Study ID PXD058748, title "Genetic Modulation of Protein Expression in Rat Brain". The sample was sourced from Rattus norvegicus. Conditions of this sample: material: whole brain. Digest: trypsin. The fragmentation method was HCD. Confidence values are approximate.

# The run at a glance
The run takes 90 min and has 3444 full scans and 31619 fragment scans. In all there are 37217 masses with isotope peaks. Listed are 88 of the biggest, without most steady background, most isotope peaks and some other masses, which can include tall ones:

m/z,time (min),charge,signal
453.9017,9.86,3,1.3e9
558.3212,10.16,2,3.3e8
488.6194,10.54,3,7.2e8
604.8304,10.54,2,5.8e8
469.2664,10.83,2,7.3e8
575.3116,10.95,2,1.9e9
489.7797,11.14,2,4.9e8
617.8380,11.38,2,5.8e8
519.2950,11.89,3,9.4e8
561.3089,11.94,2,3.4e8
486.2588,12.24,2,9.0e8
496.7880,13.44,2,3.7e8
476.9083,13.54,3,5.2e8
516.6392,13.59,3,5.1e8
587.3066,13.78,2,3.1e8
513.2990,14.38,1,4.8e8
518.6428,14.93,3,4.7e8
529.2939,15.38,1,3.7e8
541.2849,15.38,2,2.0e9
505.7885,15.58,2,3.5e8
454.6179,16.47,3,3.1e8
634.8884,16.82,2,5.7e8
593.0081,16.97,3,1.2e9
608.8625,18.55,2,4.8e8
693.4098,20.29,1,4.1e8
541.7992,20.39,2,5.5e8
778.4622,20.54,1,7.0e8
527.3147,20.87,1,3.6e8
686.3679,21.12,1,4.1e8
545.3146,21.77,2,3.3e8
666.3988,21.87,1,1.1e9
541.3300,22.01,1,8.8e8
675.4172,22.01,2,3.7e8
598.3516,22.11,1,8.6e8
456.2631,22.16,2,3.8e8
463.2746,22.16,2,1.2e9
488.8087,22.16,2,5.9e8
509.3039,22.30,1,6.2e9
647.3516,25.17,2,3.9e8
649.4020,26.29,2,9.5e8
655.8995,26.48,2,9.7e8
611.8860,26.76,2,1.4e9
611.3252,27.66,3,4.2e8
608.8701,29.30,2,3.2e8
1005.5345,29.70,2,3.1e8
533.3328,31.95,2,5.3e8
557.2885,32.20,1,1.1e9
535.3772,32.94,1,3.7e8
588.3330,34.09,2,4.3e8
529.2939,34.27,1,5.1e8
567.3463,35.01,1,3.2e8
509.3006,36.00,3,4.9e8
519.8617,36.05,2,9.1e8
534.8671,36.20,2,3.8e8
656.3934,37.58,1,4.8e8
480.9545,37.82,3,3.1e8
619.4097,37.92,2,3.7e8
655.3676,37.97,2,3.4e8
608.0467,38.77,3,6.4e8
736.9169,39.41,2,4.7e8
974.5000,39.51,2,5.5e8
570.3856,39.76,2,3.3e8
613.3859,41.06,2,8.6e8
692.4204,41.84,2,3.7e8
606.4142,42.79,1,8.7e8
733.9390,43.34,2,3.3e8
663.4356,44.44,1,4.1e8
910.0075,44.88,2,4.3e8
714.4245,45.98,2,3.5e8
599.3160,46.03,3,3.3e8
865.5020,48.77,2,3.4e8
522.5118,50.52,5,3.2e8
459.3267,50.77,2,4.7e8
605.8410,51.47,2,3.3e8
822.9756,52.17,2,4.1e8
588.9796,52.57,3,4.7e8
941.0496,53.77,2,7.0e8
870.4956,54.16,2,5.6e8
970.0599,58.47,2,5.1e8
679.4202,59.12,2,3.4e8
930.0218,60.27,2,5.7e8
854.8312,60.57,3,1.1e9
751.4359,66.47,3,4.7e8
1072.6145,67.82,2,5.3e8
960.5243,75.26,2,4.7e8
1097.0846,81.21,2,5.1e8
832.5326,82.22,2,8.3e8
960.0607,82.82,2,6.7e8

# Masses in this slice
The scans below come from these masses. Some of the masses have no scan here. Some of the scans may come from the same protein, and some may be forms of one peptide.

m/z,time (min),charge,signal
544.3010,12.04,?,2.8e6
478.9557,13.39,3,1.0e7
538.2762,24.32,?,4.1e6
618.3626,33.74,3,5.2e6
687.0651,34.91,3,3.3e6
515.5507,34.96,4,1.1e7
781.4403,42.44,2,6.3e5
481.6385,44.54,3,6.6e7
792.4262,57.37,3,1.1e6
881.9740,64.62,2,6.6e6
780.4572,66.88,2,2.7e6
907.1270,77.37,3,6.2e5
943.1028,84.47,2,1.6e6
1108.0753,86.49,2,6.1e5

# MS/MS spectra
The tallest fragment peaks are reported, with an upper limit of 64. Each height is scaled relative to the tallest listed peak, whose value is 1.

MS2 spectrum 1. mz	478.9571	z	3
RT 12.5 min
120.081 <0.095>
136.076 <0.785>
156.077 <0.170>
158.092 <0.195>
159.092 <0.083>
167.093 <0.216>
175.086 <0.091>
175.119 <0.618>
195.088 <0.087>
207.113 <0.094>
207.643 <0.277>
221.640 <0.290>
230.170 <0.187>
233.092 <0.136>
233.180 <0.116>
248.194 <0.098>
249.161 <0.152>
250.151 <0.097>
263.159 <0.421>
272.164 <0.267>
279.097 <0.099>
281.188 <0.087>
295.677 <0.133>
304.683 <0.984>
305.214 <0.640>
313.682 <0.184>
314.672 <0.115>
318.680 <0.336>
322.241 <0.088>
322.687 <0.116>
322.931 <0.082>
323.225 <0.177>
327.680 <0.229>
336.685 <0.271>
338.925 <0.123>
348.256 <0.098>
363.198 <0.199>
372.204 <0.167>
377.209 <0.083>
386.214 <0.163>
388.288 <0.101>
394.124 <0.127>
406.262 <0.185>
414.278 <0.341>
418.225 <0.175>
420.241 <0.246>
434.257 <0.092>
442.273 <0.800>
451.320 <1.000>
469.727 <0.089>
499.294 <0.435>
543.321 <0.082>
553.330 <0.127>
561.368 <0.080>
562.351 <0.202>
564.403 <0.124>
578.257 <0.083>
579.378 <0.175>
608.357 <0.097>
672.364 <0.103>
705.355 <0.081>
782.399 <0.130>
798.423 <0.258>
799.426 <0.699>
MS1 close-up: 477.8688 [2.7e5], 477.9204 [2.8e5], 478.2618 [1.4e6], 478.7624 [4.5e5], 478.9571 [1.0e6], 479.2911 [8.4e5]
Peak assignments: 451.320 -> y1; 579.378 -> y2; 442.273 -> b1; 221.640 -> b1²⁺; 543.321 -> b2; 272.164 -> b2²⁺; 672.364 -> b3; 336.685 -> b3²⁺; 372.204 -> b4²⁺; 561.368 -> y2-H2O; 562.351 -> y2-NH3; 263.159 -> b2-H2O²⁺; 327.680 -> b3-H2O²⁺; 363.198 -> b4-H2O²⁺; 414.278 -> a1; 305.214 -> tag ion
Putative peptide: [+304.2071]-HTEALQK[+304.2071]
Conf.: 95%

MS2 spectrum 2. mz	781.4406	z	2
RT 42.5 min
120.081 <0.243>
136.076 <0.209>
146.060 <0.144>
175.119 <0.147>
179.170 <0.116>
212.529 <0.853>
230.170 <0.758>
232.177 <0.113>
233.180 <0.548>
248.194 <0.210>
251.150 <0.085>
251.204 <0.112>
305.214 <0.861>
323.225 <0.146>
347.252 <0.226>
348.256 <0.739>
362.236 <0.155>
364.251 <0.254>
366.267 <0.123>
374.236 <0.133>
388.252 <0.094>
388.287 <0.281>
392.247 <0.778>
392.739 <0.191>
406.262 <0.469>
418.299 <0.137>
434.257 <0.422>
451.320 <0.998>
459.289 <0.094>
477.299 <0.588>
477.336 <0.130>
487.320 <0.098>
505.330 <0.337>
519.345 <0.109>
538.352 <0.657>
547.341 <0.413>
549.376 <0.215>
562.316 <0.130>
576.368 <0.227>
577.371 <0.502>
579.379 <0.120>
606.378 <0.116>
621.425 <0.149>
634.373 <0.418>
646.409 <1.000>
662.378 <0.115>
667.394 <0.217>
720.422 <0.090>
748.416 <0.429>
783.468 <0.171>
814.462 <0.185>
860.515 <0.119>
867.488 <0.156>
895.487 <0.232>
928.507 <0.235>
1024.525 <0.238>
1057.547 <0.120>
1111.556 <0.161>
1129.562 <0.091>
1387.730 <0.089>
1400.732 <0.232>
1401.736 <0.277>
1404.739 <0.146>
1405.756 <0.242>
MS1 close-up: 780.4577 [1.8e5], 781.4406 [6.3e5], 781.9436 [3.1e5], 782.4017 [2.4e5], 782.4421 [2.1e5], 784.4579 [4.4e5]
Peak assignments: 451.320 -> y1; 538.352 -> y2; 667.394 -> y3; 814.462 -> y4; 928.507 -> y5; 1057.547 -> y6; 392.247 -> b1; 505.330 -> b2; 634.373 -> b3; 748.416 -> b4; 895.487 -> b5; 1024.525 -> b6; 1111.556 -> b7; 487.320 -> b2-H2O; 364.251 -> a1; 477.336 -> a2; 606.378 -> a3; 720.422 -> a4; 867.488 -> a5; 120.081 -> imm F; 305.214 -> tag ion
Putative peptide: [+304.2071]-SLENFESK[+304.2071]
Conf.: 98%

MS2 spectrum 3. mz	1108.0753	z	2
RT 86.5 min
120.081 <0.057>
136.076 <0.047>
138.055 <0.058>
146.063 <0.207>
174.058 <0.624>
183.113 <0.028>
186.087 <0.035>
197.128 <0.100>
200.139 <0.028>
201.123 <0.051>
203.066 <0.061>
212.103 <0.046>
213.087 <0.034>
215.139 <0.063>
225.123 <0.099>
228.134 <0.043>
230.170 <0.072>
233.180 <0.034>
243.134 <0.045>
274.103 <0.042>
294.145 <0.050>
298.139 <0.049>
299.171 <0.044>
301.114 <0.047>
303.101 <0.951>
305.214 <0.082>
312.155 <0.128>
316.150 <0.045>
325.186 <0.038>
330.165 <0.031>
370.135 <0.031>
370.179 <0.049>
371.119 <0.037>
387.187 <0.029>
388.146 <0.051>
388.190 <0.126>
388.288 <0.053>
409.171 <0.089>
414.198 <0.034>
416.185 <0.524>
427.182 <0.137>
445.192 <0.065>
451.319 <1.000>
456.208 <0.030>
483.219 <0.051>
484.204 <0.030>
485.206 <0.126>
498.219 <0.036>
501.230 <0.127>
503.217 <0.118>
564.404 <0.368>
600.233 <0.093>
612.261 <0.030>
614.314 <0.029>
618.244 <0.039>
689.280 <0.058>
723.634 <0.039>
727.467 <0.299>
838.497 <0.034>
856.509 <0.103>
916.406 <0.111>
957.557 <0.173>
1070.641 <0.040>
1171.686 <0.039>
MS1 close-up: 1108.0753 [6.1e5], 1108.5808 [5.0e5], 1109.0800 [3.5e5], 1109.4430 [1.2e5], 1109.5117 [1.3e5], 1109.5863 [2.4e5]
Peak assignments: 451.319 -> y1; 564.404 -> y2; 727.467 -> y3; 856.509 -> y4; 957.557 -> y5; 1070.641 -> y6; 1171.686 -> y7; 174.058 -> b1; 303.101 -> b2; 416.185 -> b3; 503.217 -> b4; 618.244 -> b5; 689.280 -> b6; 916.406 -> b8; 838.497 -> y4-H2O; 485.206 -> b4-H2O; 600.233 -> b5-H2O; 146.063 -> a1; 388.190 -> a3; 183.113 -> LS-H2O internal; 186.087 -> AN internal; 197.128 -> TL-H2O internal; 200.139 -> NL-CO internal; 201.123 -> LS internal; 203.066 -> SD internal; 215.139 -> TL internal; 225.123 -> EL-H2O internal; 228.134 -> NL internal; 243.134 -> EL internal; 274.103 -> SDA internal; 298.139 -> LSD-H2O internal; 299.171 -> ANL internal; 301.114 -> DAN internal; 312.155 -> ELS-H2O internal; 316.150 -> LSD internal; 330.165 -> ELS internal; 387.187 -> LSDA internal; 388.146 -> SDAN internal; 414.198 -> DANL internal; 445.192 -> ELSD internal; 136.076 -> imm Y; 305.214 -> tag ion
Putative peptide: [+42.0106]-MELSDANLQTLTEYLK[+304.2071]
Conf.: 99%

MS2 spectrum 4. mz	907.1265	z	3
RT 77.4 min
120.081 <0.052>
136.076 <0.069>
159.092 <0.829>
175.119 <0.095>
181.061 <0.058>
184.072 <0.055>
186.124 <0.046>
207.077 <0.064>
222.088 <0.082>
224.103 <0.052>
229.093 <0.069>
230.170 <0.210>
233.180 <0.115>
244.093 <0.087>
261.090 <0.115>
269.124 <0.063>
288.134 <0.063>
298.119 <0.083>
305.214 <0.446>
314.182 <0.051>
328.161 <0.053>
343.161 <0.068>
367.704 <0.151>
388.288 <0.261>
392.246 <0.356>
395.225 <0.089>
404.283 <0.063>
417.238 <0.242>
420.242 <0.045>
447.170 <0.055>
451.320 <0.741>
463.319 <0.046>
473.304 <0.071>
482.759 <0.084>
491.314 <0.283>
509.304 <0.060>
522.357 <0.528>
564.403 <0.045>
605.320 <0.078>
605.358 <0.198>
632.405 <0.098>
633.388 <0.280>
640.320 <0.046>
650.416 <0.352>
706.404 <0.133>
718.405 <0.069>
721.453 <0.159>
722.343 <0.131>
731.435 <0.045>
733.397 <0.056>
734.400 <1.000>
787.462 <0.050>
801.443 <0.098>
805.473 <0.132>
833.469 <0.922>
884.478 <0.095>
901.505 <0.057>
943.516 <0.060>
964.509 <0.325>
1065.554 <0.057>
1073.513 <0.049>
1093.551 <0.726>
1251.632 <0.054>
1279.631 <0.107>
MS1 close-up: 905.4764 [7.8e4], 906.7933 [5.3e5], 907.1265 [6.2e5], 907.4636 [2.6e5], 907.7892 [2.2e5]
Peak assignments: 451.320 -> y1; 522.357 -> y2; 650.416 -> y3; 721.453 -> y4; 392.246 -> b1; 491.314 -> b2; 605.358 -> b3; 734.400 -> b4; 833.469 -> b5; 964.509 -> b6; 1093.551 -> b7; 1279.631 -> b8; 632.405 -> y3-H2O; 633.388 -> y3-NH3; 473.304 -> b2-H2O; 463.319 -> a2; 706.404 -> a4; 805.473 -> a5; 1065.554 -> a7; 1251.632 -> a8; 229.093 -> NN internal; 244.093 -> NE internal; 261.090 -> ME internal; 328.161 -> NNV internal; 343.161 -> VNE internal; 447.170 -> MEW internal; 159.092 -> imm W; 305.214 -> tag ion
Putative peptide: [+304.2071]-SVNEVMEWMNNVM[+15.9949]NAQAK[+304.2071]
Conf.: 65%
Also possible: [+304.2071]-SVNEVMEWM[+15.9949]NNVMNAQAK[+304.2071] (prob. 20%)
Same sequence; the site is what is uncertain.

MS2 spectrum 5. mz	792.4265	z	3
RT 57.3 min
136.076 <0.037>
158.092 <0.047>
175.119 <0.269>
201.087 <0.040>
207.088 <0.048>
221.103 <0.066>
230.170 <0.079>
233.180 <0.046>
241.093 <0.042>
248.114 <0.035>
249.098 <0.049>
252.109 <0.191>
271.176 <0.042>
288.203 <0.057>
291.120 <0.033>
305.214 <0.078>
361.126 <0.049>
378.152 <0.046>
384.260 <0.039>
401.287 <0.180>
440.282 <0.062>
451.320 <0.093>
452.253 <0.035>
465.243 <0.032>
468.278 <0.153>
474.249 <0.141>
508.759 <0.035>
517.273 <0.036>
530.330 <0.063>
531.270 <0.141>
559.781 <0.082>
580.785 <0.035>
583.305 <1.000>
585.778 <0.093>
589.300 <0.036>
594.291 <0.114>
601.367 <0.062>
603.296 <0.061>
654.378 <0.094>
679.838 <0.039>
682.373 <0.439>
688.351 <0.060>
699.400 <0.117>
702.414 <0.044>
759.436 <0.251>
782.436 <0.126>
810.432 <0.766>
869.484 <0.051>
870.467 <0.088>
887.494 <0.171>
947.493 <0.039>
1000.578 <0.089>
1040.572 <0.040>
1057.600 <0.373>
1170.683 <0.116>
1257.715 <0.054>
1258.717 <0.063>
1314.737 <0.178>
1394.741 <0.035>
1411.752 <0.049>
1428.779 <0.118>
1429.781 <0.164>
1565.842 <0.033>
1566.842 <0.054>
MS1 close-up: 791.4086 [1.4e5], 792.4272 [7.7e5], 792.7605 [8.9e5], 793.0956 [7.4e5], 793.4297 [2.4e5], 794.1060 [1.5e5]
Peak assignments: 175.119 -> y1; 288.203 -> y2; 401.287 -> y3; 530.330 -> y4; 601.367 -> y5; 702.414 -> y6; 759.436 -> y7; 887.494 -> y8; 1000.578 -> y9; 1057.600 -> y10; 1170.683 -> y11; 1257.715 -> y12; 1314.737 -> y13; 1428.779 -> y14; 1565.842 -> y15; 468.278 -> b1; 583.305 -> b2; 682.373 -> b3; 810.432 -> b4; 947.493 -> b5; 474.249 -> b5²⁺; 531.270 -> b6²⁺; 559.781 -> b7²⁺; 603.296 -> b8²⁺; 688.351 -> b10²⁺; 158.092 -> y1-NH3; 271.176 -> y2-NH3; 384.260 -> y3-NH3; 869.484 -> y8-H2O; 870.467 -> y8-NH3; 1040.572 -> y10-NH3; 1411.752 -> y14-NH3; 465.243 -> b5-H2O²⁺; 594.291 -> b8-H2O²⁺; 679.838 -> b10-NH3²⁺; 440.282 -> a1; 654.378 -> a3; 782.436 -> a4; 201.087 -> AE internal; 252.109 -> HN internal; 136.076 -> imm Y; 305.214 -> tag ion; 1258.717 -> y12 iso1; 1429.781 -> y14 iso1; 1566.842 -> y15 iso1
Putative peptide: [+304.2071]-YDVQHNGSLGLQGTAELLR
Conf.: 99%

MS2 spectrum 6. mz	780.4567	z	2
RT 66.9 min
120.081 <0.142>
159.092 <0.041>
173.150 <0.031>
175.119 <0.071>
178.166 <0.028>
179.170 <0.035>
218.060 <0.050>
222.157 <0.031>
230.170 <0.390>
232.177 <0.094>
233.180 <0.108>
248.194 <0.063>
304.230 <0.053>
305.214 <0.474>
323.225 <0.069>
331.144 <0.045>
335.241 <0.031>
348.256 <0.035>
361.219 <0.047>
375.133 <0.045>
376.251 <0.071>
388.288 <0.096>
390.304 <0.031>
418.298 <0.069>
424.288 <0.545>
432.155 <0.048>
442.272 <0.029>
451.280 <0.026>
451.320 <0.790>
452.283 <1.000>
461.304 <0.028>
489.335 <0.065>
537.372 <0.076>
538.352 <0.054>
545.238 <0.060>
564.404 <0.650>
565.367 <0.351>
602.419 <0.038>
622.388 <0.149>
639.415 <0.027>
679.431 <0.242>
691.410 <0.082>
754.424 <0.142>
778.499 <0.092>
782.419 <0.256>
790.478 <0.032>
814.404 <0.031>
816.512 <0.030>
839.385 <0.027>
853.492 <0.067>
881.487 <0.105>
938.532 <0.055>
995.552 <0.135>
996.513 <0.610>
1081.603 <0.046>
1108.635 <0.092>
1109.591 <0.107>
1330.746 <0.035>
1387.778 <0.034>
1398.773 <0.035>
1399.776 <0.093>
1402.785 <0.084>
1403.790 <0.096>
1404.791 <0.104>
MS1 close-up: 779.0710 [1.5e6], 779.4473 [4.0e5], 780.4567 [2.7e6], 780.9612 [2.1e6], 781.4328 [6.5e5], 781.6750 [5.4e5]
Peak assignments: 451.320 -> y1; 564.404 -> y2; 679.431 -> y3; 778.499 -> y4; 938.532 -> y5; 995.552 -> y6; 1108.635 -> y7; 452.283 -> b1; 565.367 -> b2; 622.388 -> b3; 782.419 -> b4; 881.487 -> b5; 996.513 -> b6; 1109.591 -> b7; 424.288 -> a1; 537.372 -> a2; 754.424 -> a4; 853.492 -> a5; 1081.603 -> a7; 218.060 -> GC[+57.0215] internal; 331.144 -> LGC[+57.0215] internal; 375.133 -> C[+57.0215]VD internal; 432.155 -> GC[+57.0215]VD internal; 120.081 -> imm F; 305.214 -> tag ion
Putative peptide: [+304.2071]-FLGC[+57.0215]VDIK[+304.2071]
Conf.: 99%

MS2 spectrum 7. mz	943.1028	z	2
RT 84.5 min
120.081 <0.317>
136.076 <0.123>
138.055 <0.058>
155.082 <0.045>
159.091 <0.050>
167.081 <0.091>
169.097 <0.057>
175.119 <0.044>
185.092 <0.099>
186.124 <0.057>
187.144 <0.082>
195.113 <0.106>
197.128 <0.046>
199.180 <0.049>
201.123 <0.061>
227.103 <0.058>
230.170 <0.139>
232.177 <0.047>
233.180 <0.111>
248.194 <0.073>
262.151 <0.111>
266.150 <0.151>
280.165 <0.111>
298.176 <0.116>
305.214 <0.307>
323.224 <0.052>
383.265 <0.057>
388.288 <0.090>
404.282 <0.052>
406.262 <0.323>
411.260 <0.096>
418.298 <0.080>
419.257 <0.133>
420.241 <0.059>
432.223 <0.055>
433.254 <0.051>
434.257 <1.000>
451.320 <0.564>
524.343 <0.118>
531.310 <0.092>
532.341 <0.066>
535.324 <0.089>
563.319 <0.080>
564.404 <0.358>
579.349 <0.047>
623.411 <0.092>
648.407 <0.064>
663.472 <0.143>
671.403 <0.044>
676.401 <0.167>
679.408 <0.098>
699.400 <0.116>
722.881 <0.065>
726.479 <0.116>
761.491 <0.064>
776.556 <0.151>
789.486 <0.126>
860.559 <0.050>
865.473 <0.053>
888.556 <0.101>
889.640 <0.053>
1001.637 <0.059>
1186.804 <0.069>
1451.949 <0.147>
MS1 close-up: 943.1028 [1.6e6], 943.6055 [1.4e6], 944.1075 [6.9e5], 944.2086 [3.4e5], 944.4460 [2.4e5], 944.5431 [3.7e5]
Peak assignments: 451.320 -> y1; 564.404 -> y2; 663.472 -> y3; 776.556 -> y4; 889.640 -> y5; 1186.804 -> y8; 1451.949 -> y11; 726.479 -> y11²⁺; 434.257 -> b1; 531.310 -> b2; 699.400 -> b4; 865.473 -> b6-H2O; 406.262 -> a1; 671.403 -> a4; 167.081 -> PS-H2O internal; 169.097 -> PA internal; 185.092 -> PS internal; 195.113 -> PP internal; 201.123 -> SL internal; 266.150 -> PPA internal; 280.165 -> PSL-H2O internal; 298.176 -> PSL internal; 411.260 -> PSLL internal; 524.343 -> PSLLL internal; 563.319 -> PPAPSL internal; 579.349 -> PAPSLL internal; 623.411 -> PSLLLV internal; 305.214 -> tag ion
Putative peptide: [+304.2071]-EPPAPSLLLVLK[+304.2071]
Conf.: 99%

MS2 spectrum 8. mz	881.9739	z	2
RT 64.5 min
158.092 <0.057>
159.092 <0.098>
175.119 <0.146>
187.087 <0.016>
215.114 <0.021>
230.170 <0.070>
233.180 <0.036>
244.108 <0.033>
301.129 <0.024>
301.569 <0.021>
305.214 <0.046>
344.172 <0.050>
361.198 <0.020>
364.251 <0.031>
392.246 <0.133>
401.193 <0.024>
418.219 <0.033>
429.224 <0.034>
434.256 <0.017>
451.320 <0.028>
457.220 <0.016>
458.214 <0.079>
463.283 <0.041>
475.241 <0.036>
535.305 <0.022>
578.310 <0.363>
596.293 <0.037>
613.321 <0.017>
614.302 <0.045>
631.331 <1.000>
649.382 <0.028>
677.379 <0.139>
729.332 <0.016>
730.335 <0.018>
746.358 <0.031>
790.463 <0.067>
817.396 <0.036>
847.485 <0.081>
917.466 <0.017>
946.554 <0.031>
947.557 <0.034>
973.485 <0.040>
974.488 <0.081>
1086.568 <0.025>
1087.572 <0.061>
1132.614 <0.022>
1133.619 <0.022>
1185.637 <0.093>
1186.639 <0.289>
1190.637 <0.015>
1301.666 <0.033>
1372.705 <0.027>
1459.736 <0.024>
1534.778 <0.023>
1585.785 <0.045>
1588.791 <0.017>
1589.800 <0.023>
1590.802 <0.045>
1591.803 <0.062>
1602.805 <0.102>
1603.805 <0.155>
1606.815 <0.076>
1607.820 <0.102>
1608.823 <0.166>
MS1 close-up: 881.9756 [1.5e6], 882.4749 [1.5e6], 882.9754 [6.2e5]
Peak assignments: 175.119 -> y1; 361.198 -> y2; 418.219 -> y3; 475.241 -> y4; 631.331 -> y6; 746.358 -> y7; 817.396 -> y8; 973.485 -> y10; 1086.568 -> y11; 1185.637 -> y12; 392.246 -> b1; 463.283 -> b2; 578.310 -> b3; 677.379 -> b4; 790.463 -> b5; 847.485 -> b6; 946.554 -> b7; 1132.614 -> b9; 158.092 -> y1-NH3; 344.172 -> y2-NH3; 401.193 -> y3-NH3; 458.214 -> y4-NH3; 614.302 -> y6-NH3; 729.332 -> y7-NH3; 364.251 -> a1; 649.382 -> a4; 244.108 -> GW internal; 301.129 -> GGW internal; 159.092 -> imm W; 305.214 -> tag ion; 947.557 -> b7 iso1; 1133.619 -> b9 iso1
Putative peptide: [+304.2071]-SADVLGVADGVGGWR
Conf.: 99%

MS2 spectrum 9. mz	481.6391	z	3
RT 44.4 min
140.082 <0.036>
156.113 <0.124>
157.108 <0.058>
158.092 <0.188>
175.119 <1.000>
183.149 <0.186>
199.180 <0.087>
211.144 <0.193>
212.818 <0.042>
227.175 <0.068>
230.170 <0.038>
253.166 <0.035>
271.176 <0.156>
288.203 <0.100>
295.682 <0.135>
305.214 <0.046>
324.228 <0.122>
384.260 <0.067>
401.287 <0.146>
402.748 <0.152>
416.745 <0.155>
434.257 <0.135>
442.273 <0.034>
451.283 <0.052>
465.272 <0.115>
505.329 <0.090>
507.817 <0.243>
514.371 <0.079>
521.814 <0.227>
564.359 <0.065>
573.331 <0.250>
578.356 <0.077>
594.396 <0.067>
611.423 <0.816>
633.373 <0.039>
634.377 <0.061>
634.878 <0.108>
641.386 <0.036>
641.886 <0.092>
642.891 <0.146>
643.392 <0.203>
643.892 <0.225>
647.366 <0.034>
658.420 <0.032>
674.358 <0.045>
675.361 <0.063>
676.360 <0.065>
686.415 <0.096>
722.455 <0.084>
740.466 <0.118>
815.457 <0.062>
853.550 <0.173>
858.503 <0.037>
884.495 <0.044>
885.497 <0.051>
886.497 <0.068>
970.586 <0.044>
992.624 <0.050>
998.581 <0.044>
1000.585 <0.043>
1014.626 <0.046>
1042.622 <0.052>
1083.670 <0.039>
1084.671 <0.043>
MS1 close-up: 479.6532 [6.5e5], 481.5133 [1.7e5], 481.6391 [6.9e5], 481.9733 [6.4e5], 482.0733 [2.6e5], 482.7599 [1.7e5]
Peak assignments: 175.119 -> y1; 288.203 -> y2; 401.287 -> y3; 514.371 -> y4; 611.423 -> y5; 740.466 -> y6; 853.550 -> y7; 505.329 -> y8²⁺; 434.257 -> b1; 295.682 -> b2²⁺; 416.745 -> b4²⁺; 465.272 -> b5²⁺; 1042.622 -> b6; 521.814 -> b6²⁺; 578.356 -> b7²⁺; 157.108 -> y1-H2O; 158.092 -> y1-NH3; 271.176 -> y2-NH3; 384.260 -> y3-NH3; 594.396 -> y5-NH3; 722.455 -> y6-H2O; 992.624 -> y8-NH3; 573.331 -> b2-NH3; 686.415 -> b3-NH3; 815.457 -> b4-NH3; 1014.626 -> a6; 183.149 -> PI-CO internal; 199.180 -> II-CO internal; 211.144 -> PI internal; 227.175 -> II internal; 324.228 -> PII internal; 305.214 -> tag ion
Putative peptide: [+304.2071]-ERLEPIILR
Conf.: 99%

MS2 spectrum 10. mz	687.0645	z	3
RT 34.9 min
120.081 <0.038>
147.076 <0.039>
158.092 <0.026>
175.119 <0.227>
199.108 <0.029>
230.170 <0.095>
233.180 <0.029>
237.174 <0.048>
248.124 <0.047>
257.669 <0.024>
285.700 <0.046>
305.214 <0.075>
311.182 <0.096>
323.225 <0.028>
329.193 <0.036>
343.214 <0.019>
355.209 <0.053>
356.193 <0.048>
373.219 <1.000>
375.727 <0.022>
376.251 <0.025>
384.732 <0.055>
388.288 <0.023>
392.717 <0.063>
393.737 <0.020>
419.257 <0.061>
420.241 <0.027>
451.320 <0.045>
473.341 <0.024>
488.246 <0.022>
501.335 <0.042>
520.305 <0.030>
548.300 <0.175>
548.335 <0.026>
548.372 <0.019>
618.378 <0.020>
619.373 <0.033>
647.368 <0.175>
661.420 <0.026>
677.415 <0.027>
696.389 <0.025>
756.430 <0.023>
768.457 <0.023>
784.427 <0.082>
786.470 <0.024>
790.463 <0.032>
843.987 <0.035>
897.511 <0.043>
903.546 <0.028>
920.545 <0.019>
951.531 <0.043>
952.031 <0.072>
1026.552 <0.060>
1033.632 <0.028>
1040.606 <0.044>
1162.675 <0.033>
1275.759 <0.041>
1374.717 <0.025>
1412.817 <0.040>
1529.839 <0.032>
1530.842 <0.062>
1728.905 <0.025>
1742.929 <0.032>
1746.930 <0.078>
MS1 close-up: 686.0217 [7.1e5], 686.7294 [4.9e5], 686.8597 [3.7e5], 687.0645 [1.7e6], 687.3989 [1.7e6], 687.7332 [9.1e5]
Peak assignments: 175.119 -> y1; 373.219 -> y3; 488.246 -> y4; 920.545 -> y5; 1033.632 -> y6; 1162.675 -> y7; 1275.759 -> y8; 1412.817 -> y9; 419.257 -> b1; 548.300 -> b2; 647.368 -> b3; 784.427 -> b4; 392.717 -> b4²⁺; 897.511 -> b5; 1026.552 -> b6; 786.470 -> b8²⁺; 843.987 -> b9²⁺; 158.092 -> y1-NH3; 355.209 -> y3-H2O; 356.193 -> y3-NH3; 520.305 -> a2; 619.373 -> a3; 756.430 -> a4; 199.108 -> PT internal; 548.335 -> K[+304.2071]D internal; 661.420 -> IK[+304.2071]D internal; 790.463 -> EIK[+304.2071]D internal; 305.214 -> tag ion
Putative peptide: [+304.2071]-NEVHLEIK[+304.2071]DPTR
Conf.: 99%

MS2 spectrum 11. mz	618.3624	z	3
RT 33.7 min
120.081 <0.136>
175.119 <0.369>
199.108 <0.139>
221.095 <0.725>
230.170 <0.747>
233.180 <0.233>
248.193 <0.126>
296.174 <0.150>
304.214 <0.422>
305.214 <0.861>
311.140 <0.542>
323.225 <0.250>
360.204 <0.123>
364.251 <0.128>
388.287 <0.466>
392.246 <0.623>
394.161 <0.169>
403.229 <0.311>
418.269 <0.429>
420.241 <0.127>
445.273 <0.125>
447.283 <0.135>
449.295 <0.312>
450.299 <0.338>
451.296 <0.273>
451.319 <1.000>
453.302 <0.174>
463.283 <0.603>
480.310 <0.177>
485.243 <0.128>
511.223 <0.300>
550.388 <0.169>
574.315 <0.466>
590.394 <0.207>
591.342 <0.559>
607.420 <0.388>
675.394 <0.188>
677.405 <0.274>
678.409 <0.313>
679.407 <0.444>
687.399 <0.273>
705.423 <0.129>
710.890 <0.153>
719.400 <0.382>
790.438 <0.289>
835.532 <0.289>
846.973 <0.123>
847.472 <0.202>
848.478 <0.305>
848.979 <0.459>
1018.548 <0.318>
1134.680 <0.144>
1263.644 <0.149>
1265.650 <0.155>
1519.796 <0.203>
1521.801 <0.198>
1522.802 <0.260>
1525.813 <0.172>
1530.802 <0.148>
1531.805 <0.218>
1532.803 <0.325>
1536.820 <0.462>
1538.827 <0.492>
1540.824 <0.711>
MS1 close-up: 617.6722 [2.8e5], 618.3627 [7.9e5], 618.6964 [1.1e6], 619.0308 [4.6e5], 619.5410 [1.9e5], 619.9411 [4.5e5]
Peak assignments: 451.319 -> y1; 607.420 -> y2; 304.214 -> y2²⁺; 835.532 -> y4; 418.269 -> y4²⁺; 1134.680 -> y7; 392.246 -> b1; 463.283 -> b2; 591.342 -> b3; 719.400 -> b4; 790.438 -> b5; 1018.548 -> b7; 590.394 -> y2-NH3; 705.423 -> y3-NH3; 445.273 -> b2-H2O; 574.315 -> b3-NH3; 364.251 -> a1; 305.214 -> tag ion
Putative peptide: [+304.2071]-SAQQALDLDRK[+304.2071]
Conf.: 99%

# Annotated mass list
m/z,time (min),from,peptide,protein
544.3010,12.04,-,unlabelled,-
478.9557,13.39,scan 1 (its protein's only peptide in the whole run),[+304.2071]-HTEALQK[+304.2071],Nfatc2ip (rests on one peptide)
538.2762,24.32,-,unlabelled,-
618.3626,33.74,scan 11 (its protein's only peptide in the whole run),[+304.2071]-SAQQALDLDRK[+304.2071],Sart3 (rests on one peptide)
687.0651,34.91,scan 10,[+304.2071]-NEVHLEIK[+304.2071]DPTR,Nrcam
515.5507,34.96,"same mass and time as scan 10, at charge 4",[+304.2071]-NEVHLEIK[+304.2071]DPTR,Nrcam
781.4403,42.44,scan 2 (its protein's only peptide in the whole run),[+304.2071]-SLENFESK[+304.2071],Gtdc1 (rests on one peptide)
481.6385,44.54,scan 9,[+304.2071]-ERLEPIILR,Nrcam
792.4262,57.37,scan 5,[+304.2071]-YDVQHNGSLGLQGTAELLR,Ppip5k1
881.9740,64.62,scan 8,[+304.2071]-SADVLGVADGVGGWR,Pptc7
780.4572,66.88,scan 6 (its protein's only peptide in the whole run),[+304.2071]-FLGC[+57.0215]VDIK[+304.2071],Psmd13 (rests on one peptide)
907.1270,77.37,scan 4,[+304.2071]-SVNEVMEWMNNVM[+15.9949]NAQAK[+304.2071] (site uncertain),Hsph1
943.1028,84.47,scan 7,[+304.2071]-EPPAPSLLLVLK[+304.2071],Ppip5k1
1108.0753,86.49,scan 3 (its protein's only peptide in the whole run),[+42.0106]-MELSDANLQTLTEYLK[+304.2071],Cse1l (rests on one peptide)

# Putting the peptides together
- Scans 5 and 7: 2 peptides of Inositol hexakisphosphate and diphosphoinositol-pentakisphosphate kinase 1 (Ppip5k1, P0C644). These scans cover residues 513-524 and 746-764 of its 1434 residues.
- Scans 9 and 10: 2 peptides of Neuronal cell adhesion molecule (Nrcam, P97686). These scans cover residues 150-158 and 536-547 of its 1214 residues.